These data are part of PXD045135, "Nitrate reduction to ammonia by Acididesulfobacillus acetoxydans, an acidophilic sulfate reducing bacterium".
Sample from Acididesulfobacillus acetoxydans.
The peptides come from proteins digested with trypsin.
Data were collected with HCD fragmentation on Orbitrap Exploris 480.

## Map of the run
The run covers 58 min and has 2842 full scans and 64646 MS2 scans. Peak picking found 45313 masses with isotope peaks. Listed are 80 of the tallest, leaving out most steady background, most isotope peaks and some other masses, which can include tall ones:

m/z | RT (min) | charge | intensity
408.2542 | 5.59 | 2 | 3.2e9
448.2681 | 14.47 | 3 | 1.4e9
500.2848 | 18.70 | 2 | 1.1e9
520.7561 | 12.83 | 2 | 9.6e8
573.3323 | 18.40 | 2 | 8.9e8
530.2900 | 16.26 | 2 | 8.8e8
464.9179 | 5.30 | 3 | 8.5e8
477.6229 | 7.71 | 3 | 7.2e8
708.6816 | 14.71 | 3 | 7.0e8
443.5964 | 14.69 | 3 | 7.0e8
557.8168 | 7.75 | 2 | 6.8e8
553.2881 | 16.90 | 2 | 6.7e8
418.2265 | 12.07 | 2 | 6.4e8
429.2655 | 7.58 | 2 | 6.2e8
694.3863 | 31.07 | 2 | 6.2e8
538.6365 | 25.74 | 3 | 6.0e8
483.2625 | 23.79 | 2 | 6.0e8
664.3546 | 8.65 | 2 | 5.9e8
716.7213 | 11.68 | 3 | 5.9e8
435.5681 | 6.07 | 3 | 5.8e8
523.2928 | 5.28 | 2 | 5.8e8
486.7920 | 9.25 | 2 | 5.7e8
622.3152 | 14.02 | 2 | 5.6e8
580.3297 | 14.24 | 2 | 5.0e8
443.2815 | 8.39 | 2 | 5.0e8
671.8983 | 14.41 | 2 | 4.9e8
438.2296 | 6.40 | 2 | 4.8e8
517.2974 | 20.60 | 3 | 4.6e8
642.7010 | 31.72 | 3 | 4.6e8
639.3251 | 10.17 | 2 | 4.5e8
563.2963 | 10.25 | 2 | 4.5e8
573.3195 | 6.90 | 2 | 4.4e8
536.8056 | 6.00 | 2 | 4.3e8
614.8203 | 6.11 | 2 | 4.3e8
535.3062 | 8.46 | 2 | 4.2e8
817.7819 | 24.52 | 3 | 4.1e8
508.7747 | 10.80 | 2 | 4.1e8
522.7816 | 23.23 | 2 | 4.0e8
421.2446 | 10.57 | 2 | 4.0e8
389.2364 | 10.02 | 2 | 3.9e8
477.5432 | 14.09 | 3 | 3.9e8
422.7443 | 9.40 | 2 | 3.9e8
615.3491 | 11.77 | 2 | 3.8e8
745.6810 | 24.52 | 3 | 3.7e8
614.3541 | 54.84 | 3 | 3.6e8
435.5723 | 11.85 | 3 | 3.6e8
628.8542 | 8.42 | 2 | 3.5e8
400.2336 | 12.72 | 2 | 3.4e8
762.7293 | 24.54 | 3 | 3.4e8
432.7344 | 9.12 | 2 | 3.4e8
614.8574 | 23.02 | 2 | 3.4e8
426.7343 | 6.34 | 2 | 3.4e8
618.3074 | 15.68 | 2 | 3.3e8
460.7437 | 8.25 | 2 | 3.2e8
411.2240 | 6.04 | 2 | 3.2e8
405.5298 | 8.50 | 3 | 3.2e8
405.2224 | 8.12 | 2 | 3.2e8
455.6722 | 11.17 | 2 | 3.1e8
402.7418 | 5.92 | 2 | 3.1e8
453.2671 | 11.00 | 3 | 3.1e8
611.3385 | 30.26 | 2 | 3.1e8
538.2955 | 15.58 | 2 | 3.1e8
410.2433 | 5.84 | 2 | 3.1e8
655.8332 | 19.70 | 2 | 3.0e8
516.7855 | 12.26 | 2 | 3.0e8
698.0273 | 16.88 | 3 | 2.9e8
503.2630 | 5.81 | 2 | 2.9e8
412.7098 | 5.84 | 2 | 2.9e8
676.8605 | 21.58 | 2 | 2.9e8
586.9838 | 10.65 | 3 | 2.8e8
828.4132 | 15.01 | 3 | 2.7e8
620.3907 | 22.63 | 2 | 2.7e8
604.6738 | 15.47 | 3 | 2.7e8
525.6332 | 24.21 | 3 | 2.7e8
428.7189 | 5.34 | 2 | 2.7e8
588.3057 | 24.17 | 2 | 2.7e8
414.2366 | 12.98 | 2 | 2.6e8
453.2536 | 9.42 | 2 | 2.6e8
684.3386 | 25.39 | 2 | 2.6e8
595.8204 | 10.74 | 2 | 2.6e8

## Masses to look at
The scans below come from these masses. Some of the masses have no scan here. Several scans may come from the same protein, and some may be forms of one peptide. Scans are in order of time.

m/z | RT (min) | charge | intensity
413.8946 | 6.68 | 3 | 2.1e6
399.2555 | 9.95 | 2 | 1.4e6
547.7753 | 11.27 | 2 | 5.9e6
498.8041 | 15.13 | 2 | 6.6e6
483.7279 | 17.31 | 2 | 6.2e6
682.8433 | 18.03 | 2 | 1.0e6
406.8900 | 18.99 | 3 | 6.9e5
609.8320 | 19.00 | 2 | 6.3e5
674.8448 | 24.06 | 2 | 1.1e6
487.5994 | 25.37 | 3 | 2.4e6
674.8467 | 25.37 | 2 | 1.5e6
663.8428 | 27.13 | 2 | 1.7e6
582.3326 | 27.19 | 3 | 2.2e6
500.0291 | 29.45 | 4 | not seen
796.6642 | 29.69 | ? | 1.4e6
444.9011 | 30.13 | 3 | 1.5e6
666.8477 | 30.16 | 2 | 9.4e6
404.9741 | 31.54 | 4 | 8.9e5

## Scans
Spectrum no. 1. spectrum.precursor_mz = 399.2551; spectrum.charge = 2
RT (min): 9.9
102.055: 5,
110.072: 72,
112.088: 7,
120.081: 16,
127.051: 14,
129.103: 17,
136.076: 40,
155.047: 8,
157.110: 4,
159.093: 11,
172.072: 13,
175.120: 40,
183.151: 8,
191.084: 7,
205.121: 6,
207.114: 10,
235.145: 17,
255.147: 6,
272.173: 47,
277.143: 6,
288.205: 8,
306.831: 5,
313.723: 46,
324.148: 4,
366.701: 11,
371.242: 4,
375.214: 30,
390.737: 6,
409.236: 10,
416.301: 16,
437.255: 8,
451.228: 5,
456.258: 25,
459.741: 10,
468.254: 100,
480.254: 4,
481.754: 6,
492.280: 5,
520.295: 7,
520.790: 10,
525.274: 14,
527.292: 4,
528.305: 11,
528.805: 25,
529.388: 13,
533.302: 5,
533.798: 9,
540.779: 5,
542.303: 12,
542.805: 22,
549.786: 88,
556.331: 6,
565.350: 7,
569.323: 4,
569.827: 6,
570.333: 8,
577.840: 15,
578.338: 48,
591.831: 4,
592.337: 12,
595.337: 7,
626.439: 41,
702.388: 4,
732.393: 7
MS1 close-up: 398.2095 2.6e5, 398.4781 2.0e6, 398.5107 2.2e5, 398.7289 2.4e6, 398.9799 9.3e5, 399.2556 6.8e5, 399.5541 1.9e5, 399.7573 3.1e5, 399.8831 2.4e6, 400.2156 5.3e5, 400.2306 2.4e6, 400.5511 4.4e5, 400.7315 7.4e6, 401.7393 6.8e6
Candidate: GNPLKLR (confidence 99%)
From: Molybdopterin molybdenumtransferase (DEACI_1417, A0A8S0W7T0)
Ions assigned: 112.088 imm. R-NH3 | 155.047 b2-NH3 | 157.110 y1-H2O | 172.072 b2 | 175.120 y1 | 288.205 y2 | 313.723 y5(2+) | 416.301 y3 | 529.388 y4 | 626.439 y5

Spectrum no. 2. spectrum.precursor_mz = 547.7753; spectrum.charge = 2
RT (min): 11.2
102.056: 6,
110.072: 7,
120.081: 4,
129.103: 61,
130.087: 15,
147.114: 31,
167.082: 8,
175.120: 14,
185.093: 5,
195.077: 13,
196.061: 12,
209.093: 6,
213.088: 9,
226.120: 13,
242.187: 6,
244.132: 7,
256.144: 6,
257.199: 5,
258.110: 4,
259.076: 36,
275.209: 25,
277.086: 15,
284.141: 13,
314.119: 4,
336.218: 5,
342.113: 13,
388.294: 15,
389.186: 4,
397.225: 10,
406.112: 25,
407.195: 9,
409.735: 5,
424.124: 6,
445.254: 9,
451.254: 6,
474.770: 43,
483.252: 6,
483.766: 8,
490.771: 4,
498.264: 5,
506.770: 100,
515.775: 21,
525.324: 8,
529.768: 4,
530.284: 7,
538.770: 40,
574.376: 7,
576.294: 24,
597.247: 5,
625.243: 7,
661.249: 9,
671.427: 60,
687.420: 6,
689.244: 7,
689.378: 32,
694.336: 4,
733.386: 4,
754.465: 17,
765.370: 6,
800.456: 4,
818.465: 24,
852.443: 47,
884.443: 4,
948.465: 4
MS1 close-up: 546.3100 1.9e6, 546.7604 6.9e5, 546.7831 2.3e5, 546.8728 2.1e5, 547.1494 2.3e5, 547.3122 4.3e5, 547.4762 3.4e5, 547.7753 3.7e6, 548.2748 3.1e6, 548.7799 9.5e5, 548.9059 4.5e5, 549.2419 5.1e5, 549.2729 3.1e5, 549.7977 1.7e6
Candidate: EM(+15.99)M(+15.99)PWLKK (confidence 99%)
From: Ketol-acid reductoisomerase (NADP(+)) (ilvC, A0A8S0XBV1)
Ions assigned: 102.056 a1 | 129.103 y1-H2O | 130.087 y1-NH3 | 147.114 y1 | 213.088 b2-CH4SO | 257.199 y2-H2O | 259.076 b2-H2O | 275.209 y2 | 277.086 b2 | 336.218 y5(2+) | 388.294 y3 | 397.225 int. PWL | 406.112 b3-H2O | 409.735 y6(2+) | 424.124 b3 | 451.254 y7-CH4SO(2+) | 483.252 y7(2+) | 515.775 precursor-CH4SO(2+) | 525.324 int. PWLK | 538.770 precursor-H2O(2+) | 574.376 y4 | 671.427 y5 | 689.244 b5-H2O | 754.465 y6-CH4SO | 818.465 y6 | 884.443 b7-CH4SO | 948.465 y7-NH3

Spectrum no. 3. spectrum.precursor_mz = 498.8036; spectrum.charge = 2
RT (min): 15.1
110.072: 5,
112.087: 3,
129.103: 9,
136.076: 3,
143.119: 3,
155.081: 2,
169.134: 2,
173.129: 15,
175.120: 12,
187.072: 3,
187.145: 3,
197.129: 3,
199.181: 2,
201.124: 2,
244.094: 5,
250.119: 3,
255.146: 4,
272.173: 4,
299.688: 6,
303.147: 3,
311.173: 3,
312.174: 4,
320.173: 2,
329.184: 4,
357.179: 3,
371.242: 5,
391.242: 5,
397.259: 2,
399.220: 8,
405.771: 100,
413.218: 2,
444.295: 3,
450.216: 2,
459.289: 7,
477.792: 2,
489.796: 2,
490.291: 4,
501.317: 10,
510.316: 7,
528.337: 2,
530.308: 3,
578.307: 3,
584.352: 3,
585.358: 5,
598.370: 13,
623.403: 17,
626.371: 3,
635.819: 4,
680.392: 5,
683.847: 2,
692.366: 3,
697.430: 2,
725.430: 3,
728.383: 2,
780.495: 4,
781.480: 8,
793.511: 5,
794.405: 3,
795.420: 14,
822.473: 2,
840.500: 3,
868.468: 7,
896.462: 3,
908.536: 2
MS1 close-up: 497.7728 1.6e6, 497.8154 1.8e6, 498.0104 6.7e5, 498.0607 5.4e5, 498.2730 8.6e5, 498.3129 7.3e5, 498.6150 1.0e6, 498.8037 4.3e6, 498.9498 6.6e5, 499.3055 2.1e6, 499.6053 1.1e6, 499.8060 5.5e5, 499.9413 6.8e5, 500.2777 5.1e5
Candidate: ADGILRVPR (confidence 99%)
From: Molybdopterin molybdenumtransferase (DEACI_1417, A0A8S0W7T0)
Ions assigned: 112.087 imm. R-NH3 | 169.134 int. VP-CO | 175.120 y1 | 187.072 b2 | 197.129 int. VP | 244.094 b3 | 255.146 y2-NH3 | 272.173 y2 | 329.184 a4 | 357.179 b4 | 371.242 y3 | 397.259 y7-NH3(2+) | 405.771 y7(2+) | 489.796 precursor-H2O(2+) | 490.291 precursor-NH3(2+) | 510.316 y4-NH3 | 598.370 a6 | 623.403 y5-NH3 | 626.371 b6 | 725.430 b7 | 793.511 y7-NH3 | 908.536 y8-NH3

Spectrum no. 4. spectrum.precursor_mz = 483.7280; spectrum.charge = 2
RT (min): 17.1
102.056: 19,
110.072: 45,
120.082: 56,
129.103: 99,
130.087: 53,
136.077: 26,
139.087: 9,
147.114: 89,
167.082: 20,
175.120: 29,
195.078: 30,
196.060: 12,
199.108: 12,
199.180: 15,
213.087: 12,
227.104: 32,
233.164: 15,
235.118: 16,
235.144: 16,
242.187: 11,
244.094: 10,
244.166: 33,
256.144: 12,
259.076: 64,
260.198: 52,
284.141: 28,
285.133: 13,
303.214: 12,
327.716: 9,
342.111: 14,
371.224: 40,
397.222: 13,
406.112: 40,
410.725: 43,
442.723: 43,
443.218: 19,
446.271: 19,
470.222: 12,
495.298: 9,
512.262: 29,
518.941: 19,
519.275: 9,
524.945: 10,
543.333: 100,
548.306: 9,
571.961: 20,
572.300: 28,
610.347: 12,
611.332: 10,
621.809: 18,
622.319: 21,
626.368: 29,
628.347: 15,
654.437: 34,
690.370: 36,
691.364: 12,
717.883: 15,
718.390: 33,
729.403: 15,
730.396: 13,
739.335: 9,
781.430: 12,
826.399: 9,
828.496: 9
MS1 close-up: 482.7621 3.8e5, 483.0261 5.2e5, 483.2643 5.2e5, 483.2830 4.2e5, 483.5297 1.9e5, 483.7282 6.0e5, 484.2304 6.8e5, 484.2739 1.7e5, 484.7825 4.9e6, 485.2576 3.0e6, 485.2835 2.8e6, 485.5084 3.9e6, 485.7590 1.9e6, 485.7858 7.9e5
Relative to scan 2, the neutral mass is about 128.09 Da lighter. The peaks in common include that scan's y1. Shifted by that mass: that scan's y3 to 260.198 (y2 here), y5 to 543.333 (y4 here), y6 to 690.370 (y5 here).
Candidate: EM(+15.99)M(+15.99)PWLK (confidence 99%)
From: Ketol-acid reductoisomerase (NADP(+)) (ilvC, A0A8S0XBV1)
Ions assigned: 102.056 a1 | 129.103 y1-H2O | 130.087 y1-NH3 | 147.114 y1 | 213.087 b2-CH4SO | 242.187 y2-H2O | 259.076 b2-H2O | 260.198 y2 | 406.112 b3-H2O | 543.333 y4 | 626.368 y5-CH4SO | 690.370 y5

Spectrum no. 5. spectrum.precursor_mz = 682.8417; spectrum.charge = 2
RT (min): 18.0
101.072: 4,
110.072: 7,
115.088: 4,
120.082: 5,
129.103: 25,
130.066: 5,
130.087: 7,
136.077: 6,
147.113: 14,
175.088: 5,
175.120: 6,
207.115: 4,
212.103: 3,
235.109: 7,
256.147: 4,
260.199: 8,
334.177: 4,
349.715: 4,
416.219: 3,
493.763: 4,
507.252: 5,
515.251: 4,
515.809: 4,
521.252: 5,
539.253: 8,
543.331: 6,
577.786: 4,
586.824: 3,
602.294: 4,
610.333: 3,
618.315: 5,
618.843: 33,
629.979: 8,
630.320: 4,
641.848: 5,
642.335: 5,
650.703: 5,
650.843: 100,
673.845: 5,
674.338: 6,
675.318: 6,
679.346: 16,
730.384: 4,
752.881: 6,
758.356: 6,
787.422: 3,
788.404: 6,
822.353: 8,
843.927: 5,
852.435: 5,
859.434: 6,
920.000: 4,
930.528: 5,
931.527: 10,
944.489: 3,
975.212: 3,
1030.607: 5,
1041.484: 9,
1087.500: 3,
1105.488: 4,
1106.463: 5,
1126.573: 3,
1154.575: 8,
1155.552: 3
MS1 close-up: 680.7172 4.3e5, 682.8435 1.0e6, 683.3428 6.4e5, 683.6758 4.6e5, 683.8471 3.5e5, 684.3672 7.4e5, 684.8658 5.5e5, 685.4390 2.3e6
Relative to scan 4, this peptide measures about 398.23 Da heavier. The peaks in common include that scan's y1, y2 and y4.
Candidate: ELREM(+15.99)M(+15.99)PWLK (confidence 90%)
From: Ketol-acid reductoisomerase (NADP(+)) (ilvC, A0A8S0XBV1)
Ions assigned: 129.103 y1-H2O | 130.087 y1-NH3 | 147.113 y1 | 260.199 y2 | 543.331 y4 | 618.315 y9(2+) | 650.843 precursor-CH4SO(2+) | 673.845 precursor-H2O(2+) | 675.318 b5 | 758.356 b6-CH4SO | 822.353 b6 | 1041.484 b8-CH4SO | 1105.488 b8 | 1154.575 b9-CH4SO

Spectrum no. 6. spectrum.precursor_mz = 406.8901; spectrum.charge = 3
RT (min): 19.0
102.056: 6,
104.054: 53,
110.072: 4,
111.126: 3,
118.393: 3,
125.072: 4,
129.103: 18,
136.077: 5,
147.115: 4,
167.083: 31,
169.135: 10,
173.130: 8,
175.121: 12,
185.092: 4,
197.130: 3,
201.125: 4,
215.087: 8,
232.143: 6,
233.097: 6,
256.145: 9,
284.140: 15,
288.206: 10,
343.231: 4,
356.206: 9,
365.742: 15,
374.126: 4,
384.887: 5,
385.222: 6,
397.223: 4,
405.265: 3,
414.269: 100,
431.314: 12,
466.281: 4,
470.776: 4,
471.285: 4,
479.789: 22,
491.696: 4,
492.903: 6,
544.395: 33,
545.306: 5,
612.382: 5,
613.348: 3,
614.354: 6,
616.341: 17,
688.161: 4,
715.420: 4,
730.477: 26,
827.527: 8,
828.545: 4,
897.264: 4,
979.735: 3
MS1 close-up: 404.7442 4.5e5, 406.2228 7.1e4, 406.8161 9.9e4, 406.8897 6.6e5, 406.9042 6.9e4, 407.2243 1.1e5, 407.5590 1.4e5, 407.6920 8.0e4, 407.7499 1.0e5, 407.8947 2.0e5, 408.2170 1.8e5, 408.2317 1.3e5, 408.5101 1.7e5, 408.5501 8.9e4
Candidate: EMMPWLKKR (confidence 99%)
From: Ketol-acid reductoisomerase (NADP(+)) (ilvC, A0A8S0XBV1)
Ions assigned: 102.056 a1 | 104.054 imm. M | 175.121 y1 | 233.097 a2 | 256.145 int. PW-CO | 284.140 int. PW | 365.742 y5(2+) | 374.126 b3-H2O | 397.223 int. PWL | 414.269 y6(2+) | 431.314 y3 | 479.789 y7(2+) | 544.395 y4 | 545.306 y8(2+) | 730.477 y5 | 827.527 y6

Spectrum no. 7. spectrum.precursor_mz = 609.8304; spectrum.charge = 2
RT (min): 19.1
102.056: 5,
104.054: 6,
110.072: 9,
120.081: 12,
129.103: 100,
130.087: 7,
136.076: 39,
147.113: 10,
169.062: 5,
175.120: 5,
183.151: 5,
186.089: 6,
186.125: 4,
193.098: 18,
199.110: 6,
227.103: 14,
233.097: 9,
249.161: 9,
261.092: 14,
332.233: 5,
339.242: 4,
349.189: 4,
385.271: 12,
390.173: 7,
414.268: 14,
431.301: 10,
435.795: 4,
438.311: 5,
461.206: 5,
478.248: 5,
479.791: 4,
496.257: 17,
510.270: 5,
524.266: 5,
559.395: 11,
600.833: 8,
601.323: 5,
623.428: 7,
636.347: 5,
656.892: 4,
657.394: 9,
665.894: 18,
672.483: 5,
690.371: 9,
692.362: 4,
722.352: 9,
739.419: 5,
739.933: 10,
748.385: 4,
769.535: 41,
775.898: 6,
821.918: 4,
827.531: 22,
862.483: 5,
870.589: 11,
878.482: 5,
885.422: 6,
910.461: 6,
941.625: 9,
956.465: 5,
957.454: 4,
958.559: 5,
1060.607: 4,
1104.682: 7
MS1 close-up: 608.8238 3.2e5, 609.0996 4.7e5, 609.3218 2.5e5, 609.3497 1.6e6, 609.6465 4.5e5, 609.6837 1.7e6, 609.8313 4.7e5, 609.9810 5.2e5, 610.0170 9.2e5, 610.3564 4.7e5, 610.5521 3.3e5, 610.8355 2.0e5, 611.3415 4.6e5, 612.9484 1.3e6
The same neutral mass as scan 6, at another charge and at about the same time. Shared peaks include scan 6's y1, y6, y6(2+) and y7(2+).
Candidate: EMMPWLKKR (confidence 95%)
From: Ketol-acid reductoisomerase (NADP(+)) (ilvC, A0A8S0XBV1)
Ions assigned: 102.056 a1 | 104.054 imm. M | 175.120 y1 | 233.097 a2 | 261.092 b2 | 414.268 y6(2+) | 479.791 y7(2+) | 600.833 precursor-H2O(2+) | 601.323 precursor-NH3(2+) | 827.531 y6 | 958.559 y7
Probably mixed in: GYKFPEYATPIKVGKK/3 at m/z 609.35, with 147.113 y1 | 332.233 y3 | 349.189 b3 | 431.301 y4 | 496.257 b4 | 559.395 y5 | 672.483 y6 | 722.352 b6 | 769.535 y7 | 885.422 b7 | 941.625 y9 | 1104.682 y10

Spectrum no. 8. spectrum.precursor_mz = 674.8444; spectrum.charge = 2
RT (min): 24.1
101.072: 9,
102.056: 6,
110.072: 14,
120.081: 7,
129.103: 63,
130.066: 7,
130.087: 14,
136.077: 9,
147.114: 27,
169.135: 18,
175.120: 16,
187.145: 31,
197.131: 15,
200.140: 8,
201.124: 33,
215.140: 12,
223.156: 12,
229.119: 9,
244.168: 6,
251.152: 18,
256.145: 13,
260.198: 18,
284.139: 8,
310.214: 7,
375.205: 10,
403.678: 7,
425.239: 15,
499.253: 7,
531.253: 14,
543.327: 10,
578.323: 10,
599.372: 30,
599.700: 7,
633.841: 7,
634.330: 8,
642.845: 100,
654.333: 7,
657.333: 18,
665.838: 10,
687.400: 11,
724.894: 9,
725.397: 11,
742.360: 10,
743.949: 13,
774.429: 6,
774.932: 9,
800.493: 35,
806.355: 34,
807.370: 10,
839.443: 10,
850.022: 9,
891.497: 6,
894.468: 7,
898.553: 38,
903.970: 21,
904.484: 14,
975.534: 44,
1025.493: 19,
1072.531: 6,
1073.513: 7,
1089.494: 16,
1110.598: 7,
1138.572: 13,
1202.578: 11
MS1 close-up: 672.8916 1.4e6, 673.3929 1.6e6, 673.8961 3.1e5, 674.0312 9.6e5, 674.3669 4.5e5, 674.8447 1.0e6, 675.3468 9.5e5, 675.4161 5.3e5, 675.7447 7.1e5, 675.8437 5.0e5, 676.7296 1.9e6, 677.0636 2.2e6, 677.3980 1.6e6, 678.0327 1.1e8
Candidate: ELREMM(+15.99)PWLK (confidence 45%) or ELREM(+15.99)MPWLK (confidence 45%)
Too few site-determining ions to place the modification firmly.
From: Ketol-acid reductoisomerase (NADP(+)) (ilvC, A0A8S0XBV1)
Ions assigned (first sequence): 102.056 a1 | 129.103 y1-H2O | 130.087 y1-NH3 | 147.114 y1 | 215.140 a2 | 260.198 y2 | 403.678 b6(2+) | 543.327 y4 | 642.845 precursor-CH4SO(2+) | 665.838 precursor-H2O(2+) | 742.360 b6-CH4SO | 806.355 b6 | 1025.493 b8-CH4SO | 1089.494 b8 | 1138.572 b9-CH4SO | 1202.578 b9

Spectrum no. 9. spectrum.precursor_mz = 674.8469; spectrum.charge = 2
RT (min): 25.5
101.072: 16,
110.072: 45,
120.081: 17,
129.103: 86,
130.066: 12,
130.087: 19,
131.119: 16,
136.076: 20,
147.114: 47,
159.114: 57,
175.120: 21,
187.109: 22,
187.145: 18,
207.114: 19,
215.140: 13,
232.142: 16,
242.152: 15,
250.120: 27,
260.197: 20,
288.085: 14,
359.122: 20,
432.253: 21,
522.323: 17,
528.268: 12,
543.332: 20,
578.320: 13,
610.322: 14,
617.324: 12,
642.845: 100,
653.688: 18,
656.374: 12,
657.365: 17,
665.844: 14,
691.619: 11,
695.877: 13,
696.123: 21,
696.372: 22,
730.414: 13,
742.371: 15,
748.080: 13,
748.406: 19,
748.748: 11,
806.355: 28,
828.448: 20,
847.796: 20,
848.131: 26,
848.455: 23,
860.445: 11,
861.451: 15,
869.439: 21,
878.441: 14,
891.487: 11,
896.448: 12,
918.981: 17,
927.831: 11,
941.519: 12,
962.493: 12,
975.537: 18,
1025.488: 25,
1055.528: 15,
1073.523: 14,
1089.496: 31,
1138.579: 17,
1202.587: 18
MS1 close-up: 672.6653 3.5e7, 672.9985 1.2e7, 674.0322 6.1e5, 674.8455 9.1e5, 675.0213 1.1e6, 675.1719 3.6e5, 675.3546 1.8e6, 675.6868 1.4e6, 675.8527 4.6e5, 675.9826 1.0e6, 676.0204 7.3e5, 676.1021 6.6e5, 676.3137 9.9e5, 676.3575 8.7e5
Compared with scan 5, this peptide measures about 15.99 Da lighter. Recurring here: that scan's y1, y2 and y4. Shifted by that mass, divided by the ion's charge: scan 5's b6 to 806.355, b8 to 1089.496, y9(2+) to 610.322.
Candidate: ELREM(+15.99)MPWLK (confidence 60%) or ELREMM(+15.99)PWLK (confidence 40%)
Too few site-determining ions to place the modification firmly.
From: Ketol-acid reductoisomerase (NADP(+)) (ilvC, A0A8S0XBV1)
Ions assigned (first sequence): 129.103 y1-H2O | 130.087 y1-NH3 | 147.114 y1 | 215.140 a2 | 260.197 y2 | 543.332 y4 | 578.320 y9-CH4SO(2+) | 610.322 y9(2+) | 642.845 precursor-CH4SO(2+) | 665.844 precursor-H2O(2+) | 806.355 b6 | 1025.488 b8-CH4SO | 1089.496 b8 | 1138.579 b9-CH4SO | 1202.587 b9

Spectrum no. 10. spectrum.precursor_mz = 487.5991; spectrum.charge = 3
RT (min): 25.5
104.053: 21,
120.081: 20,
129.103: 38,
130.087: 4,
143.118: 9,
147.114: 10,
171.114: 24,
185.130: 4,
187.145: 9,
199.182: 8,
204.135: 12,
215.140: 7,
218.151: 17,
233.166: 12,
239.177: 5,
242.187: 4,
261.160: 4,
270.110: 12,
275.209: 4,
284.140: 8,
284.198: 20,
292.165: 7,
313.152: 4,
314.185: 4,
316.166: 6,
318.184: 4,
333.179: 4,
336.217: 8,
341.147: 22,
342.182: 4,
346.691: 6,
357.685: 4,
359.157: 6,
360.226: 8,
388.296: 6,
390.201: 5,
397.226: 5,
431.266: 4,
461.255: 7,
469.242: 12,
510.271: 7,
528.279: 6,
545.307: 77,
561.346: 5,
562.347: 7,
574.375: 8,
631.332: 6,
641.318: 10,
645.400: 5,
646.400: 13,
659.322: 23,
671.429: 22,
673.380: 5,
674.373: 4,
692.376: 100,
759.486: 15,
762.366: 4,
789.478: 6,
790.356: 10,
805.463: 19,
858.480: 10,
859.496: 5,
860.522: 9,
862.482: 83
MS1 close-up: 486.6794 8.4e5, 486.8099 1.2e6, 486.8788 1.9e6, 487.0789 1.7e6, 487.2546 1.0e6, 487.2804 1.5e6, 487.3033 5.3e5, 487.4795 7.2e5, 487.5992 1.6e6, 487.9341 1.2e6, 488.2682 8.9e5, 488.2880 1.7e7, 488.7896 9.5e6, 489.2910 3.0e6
Against scan 2, the neutral mass is about 366.24 Da heavier. The peaks in common include that scan's y1, y2, y3, y4, y5 and y5(2+). Shifted by that mass: scan 2's b3 to 790.356 (b6 here).
Candidate: ELREMMPWLKK (confidence 99%)
From: Ketol-acid reductoisomerase (NADP(+)) (ilvC, A0A8S0XBV1)
Ions assigned: 104.053 imm. M | 129.103 y1-H2O | 130.087 y1-NH3 | 147.114 y1 | 215.140 a2 | 275.209 y2 | 336.217 y5(2+) | 388.296 y3 | 510.271 b4-H2O | 528.279 b4 | 574.375 y4 | 641.318 b5-H2O | 659.322 b5 | 671.429 y5 | 762.366 a6 | 790.356 b6

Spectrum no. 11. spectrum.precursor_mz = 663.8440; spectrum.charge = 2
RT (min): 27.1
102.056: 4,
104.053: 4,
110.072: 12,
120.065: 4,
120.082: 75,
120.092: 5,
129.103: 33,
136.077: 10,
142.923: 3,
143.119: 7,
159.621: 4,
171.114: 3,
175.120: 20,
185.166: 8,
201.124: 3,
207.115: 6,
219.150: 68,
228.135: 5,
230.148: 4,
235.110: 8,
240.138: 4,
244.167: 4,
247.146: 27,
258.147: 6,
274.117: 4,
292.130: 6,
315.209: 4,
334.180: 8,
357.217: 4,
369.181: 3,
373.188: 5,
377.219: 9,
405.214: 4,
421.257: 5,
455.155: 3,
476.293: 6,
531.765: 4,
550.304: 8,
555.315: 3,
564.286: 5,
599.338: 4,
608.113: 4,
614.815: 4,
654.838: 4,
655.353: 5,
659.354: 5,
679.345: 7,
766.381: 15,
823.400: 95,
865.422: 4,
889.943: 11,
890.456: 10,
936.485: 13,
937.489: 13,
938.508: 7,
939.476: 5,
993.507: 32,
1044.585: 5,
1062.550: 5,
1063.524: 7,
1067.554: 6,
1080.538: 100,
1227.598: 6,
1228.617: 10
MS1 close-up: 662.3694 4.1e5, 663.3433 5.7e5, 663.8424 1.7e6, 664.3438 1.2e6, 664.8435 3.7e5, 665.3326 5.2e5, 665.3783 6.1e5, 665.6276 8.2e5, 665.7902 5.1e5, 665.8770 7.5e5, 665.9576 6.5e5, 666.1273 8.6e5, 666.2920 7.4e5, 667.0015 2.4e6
Candidate: VFSGLGSEEFVR (confidence 99%)
From: Molybdopterin molybdenumtransferase (DEACI_1417, A0A8S0W7T0)
Ions assigned: 102.056 imm. E | 120.082 imm. F | 143.119 int. GL-CO | 171.114 int. GL | 175.120 y1 | 207.115 int. FS-CO | 219.150 a2 | 228.135 int. GLG | 235.110 int. FS | 240.138 int. SGL-H2O | 247.146 b2 | 258.147 int. SGL | 292.130 int. FSG | 334.180 b3 | 373.188 b4-H2O | 405.214 int. FSGL | 421.257 y3 | 531.765 y10-H2O(2+) | 550.304 y4 | 654.838 precursor-H2O(2+) | 679.345 y5 | 766.381 y6 | 823.400 y7 | 936.485 y8 | 937.489 y8 isotope | 993.507 y9 | 1080.538 y10 | 1227.598 y11

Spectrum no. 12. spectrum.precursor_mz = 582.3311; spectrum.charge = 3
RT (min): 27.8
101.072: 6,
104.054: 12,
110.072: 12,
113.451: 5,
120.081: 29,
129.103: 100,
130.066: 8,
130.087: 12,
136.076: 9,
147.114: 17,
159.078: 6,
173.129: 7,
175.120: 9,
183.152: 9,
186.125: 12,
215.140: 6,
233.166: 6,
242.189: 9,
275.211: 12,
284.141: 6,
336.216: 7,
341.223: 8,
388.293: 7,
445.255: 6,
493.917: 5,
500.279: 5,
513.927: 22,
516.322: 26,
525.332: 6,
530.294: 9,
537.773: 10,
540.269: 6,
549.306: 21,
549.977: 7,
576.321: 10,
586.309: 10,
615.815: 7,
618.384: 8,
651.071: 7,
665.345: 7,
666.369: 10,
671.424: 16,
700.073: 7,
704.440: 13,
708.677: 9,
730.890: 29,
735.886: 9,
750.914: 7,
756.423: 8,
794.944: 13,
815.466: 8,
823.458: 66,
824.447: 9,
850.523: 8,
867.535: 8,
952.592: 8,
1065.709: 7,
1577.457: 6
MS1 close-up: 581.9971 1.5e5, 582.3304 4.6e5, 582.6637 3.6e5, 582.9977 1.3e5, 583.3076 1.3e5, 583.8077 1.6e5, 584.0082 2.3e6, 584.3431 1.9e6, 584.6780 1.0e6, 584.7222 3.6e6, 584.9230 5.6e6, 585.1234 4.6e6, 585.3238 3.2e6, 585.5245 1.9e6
Against scan 10, this peptide measures about 284.20 Da heavier. The peaks in common include scan 10's y1, y2, y3, y5 and y5(2+).
Candidate: VGKELREMMPWLKK (confidence 99%)
From: Ketol-acid reductoisomerase (NADP(+)) (ilvC, A0A8S0XBV1)
Ions assigned: 104.054 imm. M | 129.103 a2 | 130.087 y1-NH3 | 147.114 y1 | 186.125 int. GK | 242.189 int. LK | 275.211 y2 | 284.141 int. PW | 336.216 y5(2+) | 388.293 y3 | 530.294 y12(3+) | 537.773 b9(2+) | 549.306 y13(3+) | 576.321 precursor-H2O(3+) | 586.309 b10(2+) | 666.369 y10(2+) | 671.424 y5 | 730.890 y11(2+) | 735.886 b12(2+) | 794.944 y12(2+) | 823.458 y13(2+)

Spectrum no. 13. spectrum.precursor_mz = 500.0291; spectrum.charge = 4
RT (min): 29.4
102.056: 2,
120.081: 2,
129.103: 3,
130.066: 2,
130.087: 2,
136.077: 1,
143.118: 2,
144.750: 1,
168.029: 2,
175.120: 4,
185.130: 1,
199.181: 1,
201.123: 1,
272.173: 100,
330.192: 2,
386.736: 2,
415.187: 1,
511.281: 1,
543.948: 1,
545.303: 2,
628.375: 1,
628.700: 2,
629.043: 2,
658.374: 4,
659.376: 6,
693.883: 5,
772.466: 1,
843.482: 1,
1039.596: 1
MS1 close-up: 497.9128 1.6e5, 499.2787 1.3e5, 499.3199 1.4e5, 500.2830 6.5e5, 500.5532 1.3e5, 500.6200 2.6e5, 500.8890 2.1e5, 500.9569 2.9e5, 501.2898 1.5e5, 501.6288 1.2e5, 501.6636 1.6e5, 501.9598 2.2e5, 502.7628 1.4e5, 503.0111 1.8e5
Candidate: AVGEDIVEGEILLPIHHR (confidence 60%) or another sequence or form (confidence 40%)
From: Molybdopterin molybdenumtransferase (DEACI_1417, A0A8S0W7T0), if the peptide is right
Ions assigned: 102.056 imm. E | 143.118 a2 | 175.120 y1 | 330.192 y5(2+) | 386.736 y6(2+) | 545.303 y4-NH3 | 659.376 y5 | 772.466 y6

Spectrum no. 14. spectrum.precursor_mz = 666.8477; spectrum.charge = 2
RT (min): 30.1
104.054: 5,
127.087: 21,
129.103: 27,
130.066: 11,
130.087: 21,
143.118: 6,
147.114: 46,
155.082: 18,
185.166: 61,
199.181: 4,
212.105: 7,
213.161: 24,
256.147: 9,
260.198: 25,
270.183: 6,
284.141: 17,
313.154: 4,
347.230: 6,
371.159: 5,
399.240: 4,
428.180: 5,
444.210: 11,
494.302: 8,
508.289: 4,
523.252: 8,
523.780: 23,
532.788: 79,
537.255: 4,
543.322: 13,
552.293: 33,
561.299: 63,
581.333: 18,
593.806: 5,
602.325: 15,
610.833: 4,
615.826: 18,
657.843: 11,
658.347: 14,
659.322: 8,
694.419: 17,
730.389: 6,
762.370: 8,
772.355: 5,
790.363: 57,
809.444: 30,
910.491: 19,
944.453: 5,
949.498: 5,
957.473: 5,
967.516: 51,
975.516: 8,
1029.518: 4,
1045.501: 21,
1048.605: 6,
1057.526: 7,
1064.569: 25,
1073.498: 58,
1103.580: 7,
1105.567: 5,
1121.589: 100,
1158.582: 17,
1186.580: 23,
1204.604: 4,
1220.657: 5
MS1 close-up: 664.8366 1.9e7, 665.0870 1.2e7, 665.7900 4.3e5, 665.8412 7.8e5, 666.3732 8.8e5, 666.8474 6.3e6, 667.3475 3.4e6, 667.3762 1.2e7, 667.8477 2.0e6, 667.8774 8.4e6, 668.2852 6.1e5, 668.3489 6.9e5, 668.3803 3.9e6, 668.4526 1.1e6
Relative to scan 5, the neutral mass is about 31.99 Da lighter. Recurring here: that scan's y1 and y2. Moved by the same mass, divided by the ion's charge: that scan's b6 to 790.363, b8 to 1073.498, y9(2+) to 602.325.
Candidate: ELREMMPWLK (confidence 99%)
From: Ketol-acid reductoisomerase (NADP(+)) (ilvC, A0A8S0XBV1)
Ions assigned: 104.054 imm. M | 129.103 y1-H2O | 130.087 y1-NH3 | 147.114 y1 | 260.198 y2 | 399.240 b3 | 444.210 b7(2+) | 537.255 b8(2+) | 602.325 y9(2+) | 657.843 precursor-H2O(2+) | 658.347 precursor-H2O(2+) isotope | 659.322 b5 | 762.370 a6 | 772.355 b6-H2O | 790.363 b6 | 1045.501 a8 | 1073.498 b8 | 1158.582 a9 | 1186.580 b9
Probably mixed in: LVGPGTDLSFSIK/2 at m/z 667.38, with 213.161 b2 | 270.183 b3 | 347.230 y3 | 494.302 y4 | 581.333 y5 | 694.419 y6 | 809.444 y7 | 910.491 y8 | 967.516 y9 | 1064.569 y10 | 1121.589 y11 | 1220.657 y12

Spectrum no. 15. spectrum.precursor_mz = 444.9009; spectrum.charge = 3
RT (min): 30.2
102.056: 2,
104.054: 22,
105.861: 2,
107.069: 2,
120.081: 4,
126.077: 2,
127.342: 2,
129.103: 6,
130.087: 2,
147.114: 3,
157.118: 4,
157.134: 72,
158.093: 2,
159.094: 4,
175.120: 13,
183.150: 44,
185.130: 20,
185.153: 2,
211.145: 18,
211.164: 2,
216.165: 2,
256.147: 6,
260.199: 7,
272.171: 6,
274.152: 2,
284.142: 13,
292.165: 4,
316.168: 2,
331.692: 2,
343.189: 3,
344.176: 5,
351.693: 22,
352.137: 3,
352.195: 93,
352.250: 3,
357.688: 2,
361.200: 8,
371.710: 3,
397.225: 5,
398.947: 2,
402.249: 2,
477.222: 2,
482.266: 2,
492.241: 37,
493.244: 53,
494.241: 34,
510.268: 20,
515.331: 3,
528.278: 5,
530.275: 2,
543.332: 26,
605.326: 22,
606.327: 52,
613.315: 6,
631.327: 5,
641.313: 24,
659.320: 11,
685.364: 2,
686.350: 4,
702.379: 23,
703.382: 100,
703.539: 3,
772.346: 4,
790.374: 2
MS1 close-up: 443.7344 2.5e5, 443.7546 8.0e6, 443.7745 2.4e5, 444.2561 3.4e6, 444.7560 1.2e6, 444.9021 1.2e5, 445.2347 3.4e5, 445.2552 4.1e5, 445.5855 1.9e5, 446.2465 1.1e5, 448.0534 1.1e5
The same neutral mass as scan 14, at another charge and at about the same time. The peaks in common include scan 14's b5, b6, y1 and y2.
Candidate: ELREMMPWLK (confidence 98%)
From: Ketol-acid reductoisomerase (NADP(+)) (ilvC, A0A8S0XBV1)
Ions assigned: 102.056 a1 | 104.054 imm. M | 129.103 y1-H2O | 130.087 y1-NH3 | 147.114 y1 | 159.094 imm. W | 260.199 y2 | 272.171 y4(2+) | 510.268 b4-H2O | 528.278 b4 | 543.332 y4 | 631.327 a5 | 641.313 b5-H2O | 659.320 b5 | 772.346 b6-H2O | 790.374 b6

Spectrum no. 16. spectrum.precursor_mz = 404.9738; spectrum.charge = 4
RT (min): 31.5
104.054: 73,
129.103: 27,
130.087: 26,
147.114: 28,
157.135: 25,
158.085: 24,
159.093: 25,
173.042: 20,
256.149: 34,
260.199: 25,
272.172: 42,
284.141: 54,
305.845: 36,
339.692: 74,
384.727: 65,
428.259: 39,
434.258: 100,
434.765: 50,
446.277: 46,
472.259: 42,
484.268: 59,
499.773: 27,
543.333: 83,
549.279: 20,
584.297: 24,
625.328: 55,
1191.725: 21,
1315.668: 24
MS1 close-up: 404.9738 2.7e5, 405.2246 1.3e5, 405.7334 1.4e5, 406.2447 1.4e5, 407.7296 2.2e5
Against scan 12, this peptide measures about 128.11 Da lighter. The peaks in common include scan 12's y1. Moved by the same mass, divided by the ion's charge: that scan's y5 to 543.333 (y4 here), y5(2+) to 272.172 (y4(2+) here).
Candidate: VGKELREMMPWLK (confidence 90%)
From: Ketol-acid reductoisomerase (NADP(+)) (ilvC, A0A8S0XBV1)
Ions assigned: 104.054 imm. M | 129.103 a2 | 130.087 y1-NH3 | 147.114 y1 | 159.093 imm. W | 260.199 y2 | 272.172 y4(2+) | 446.277 y3 | 472.259 b8(2+) | 543.333 y4 | 1315.668 y10-NH3

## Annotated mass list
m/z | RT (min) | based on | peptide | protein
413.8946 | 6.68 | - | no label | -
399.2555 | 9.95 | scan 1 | GNPLKLR | Molybdopterin molybdenumtransferase (A0A8S0W7T0)
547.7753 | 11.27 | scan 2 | EM(+15.99)M(+15.99)PWLKK | ilvC
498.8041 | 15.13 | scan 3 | ADGILRVPR | Molybdopterin molybdenumtransferase (A0A8S0W7T0)
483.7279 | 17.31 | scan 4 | EM(+15.99)M(+15.99)PWLK | ilvC
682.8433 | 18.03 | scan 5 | ELREM(+15.99)M(+15.99)PWLK | ilvC
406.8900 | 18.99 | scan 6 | EMMPWLKKR | ilvC
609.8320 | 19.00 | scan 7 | EMMPWLKKR | ilvC
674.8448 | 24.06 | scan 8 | ELREMM(+15.99)PWLK (site uncertain) | ilvC
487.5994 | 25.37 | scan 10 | ELREMMPWLKK | ilvC
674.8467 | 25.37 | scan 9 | ELREM(+15.99)MPWLK (site uncertain) | ilvC
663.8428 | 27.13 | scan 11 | VFSGLGSEEFVR | Molybdopterin molybdenumtransferase (A0A8S0W7T0)
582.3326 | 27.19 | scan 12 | VGKELREMMPWLKK | ilvC
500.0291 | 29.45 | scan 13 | AVGEDIVEGEILLPIHHR (uncertain) | Molybdopterin molybdenumtransferase (A0A8S0W7T0), if the peptide is right
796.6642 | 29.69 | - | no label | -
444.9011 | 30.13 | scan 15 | ELREMMPWLK | ilvC
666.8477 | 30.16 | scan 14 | ELREMMPWLK | ilvC
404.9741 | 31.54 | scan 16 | VGKELREMMPWLK | ilvC

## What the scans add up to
- Scans 1, 3 and 11: 3 peptides of Molybdopterin molybdenumtransferase (DEACI_1417, A0A8S0W7T0). These scans cover residues 333-344, 372-380 and 497-503 of its 643 residues. Scan 13 may belong here too.
- Scans 2, 4, 5, 6, 7, 8, 9, 10, 12, 14, 15 and 16: 7 peptides of Ketol-acid reductoisomerase (NADP(+)) (ilvC, A0A8S0XBV1). These scans cover residues 317-331 of its 333 residues.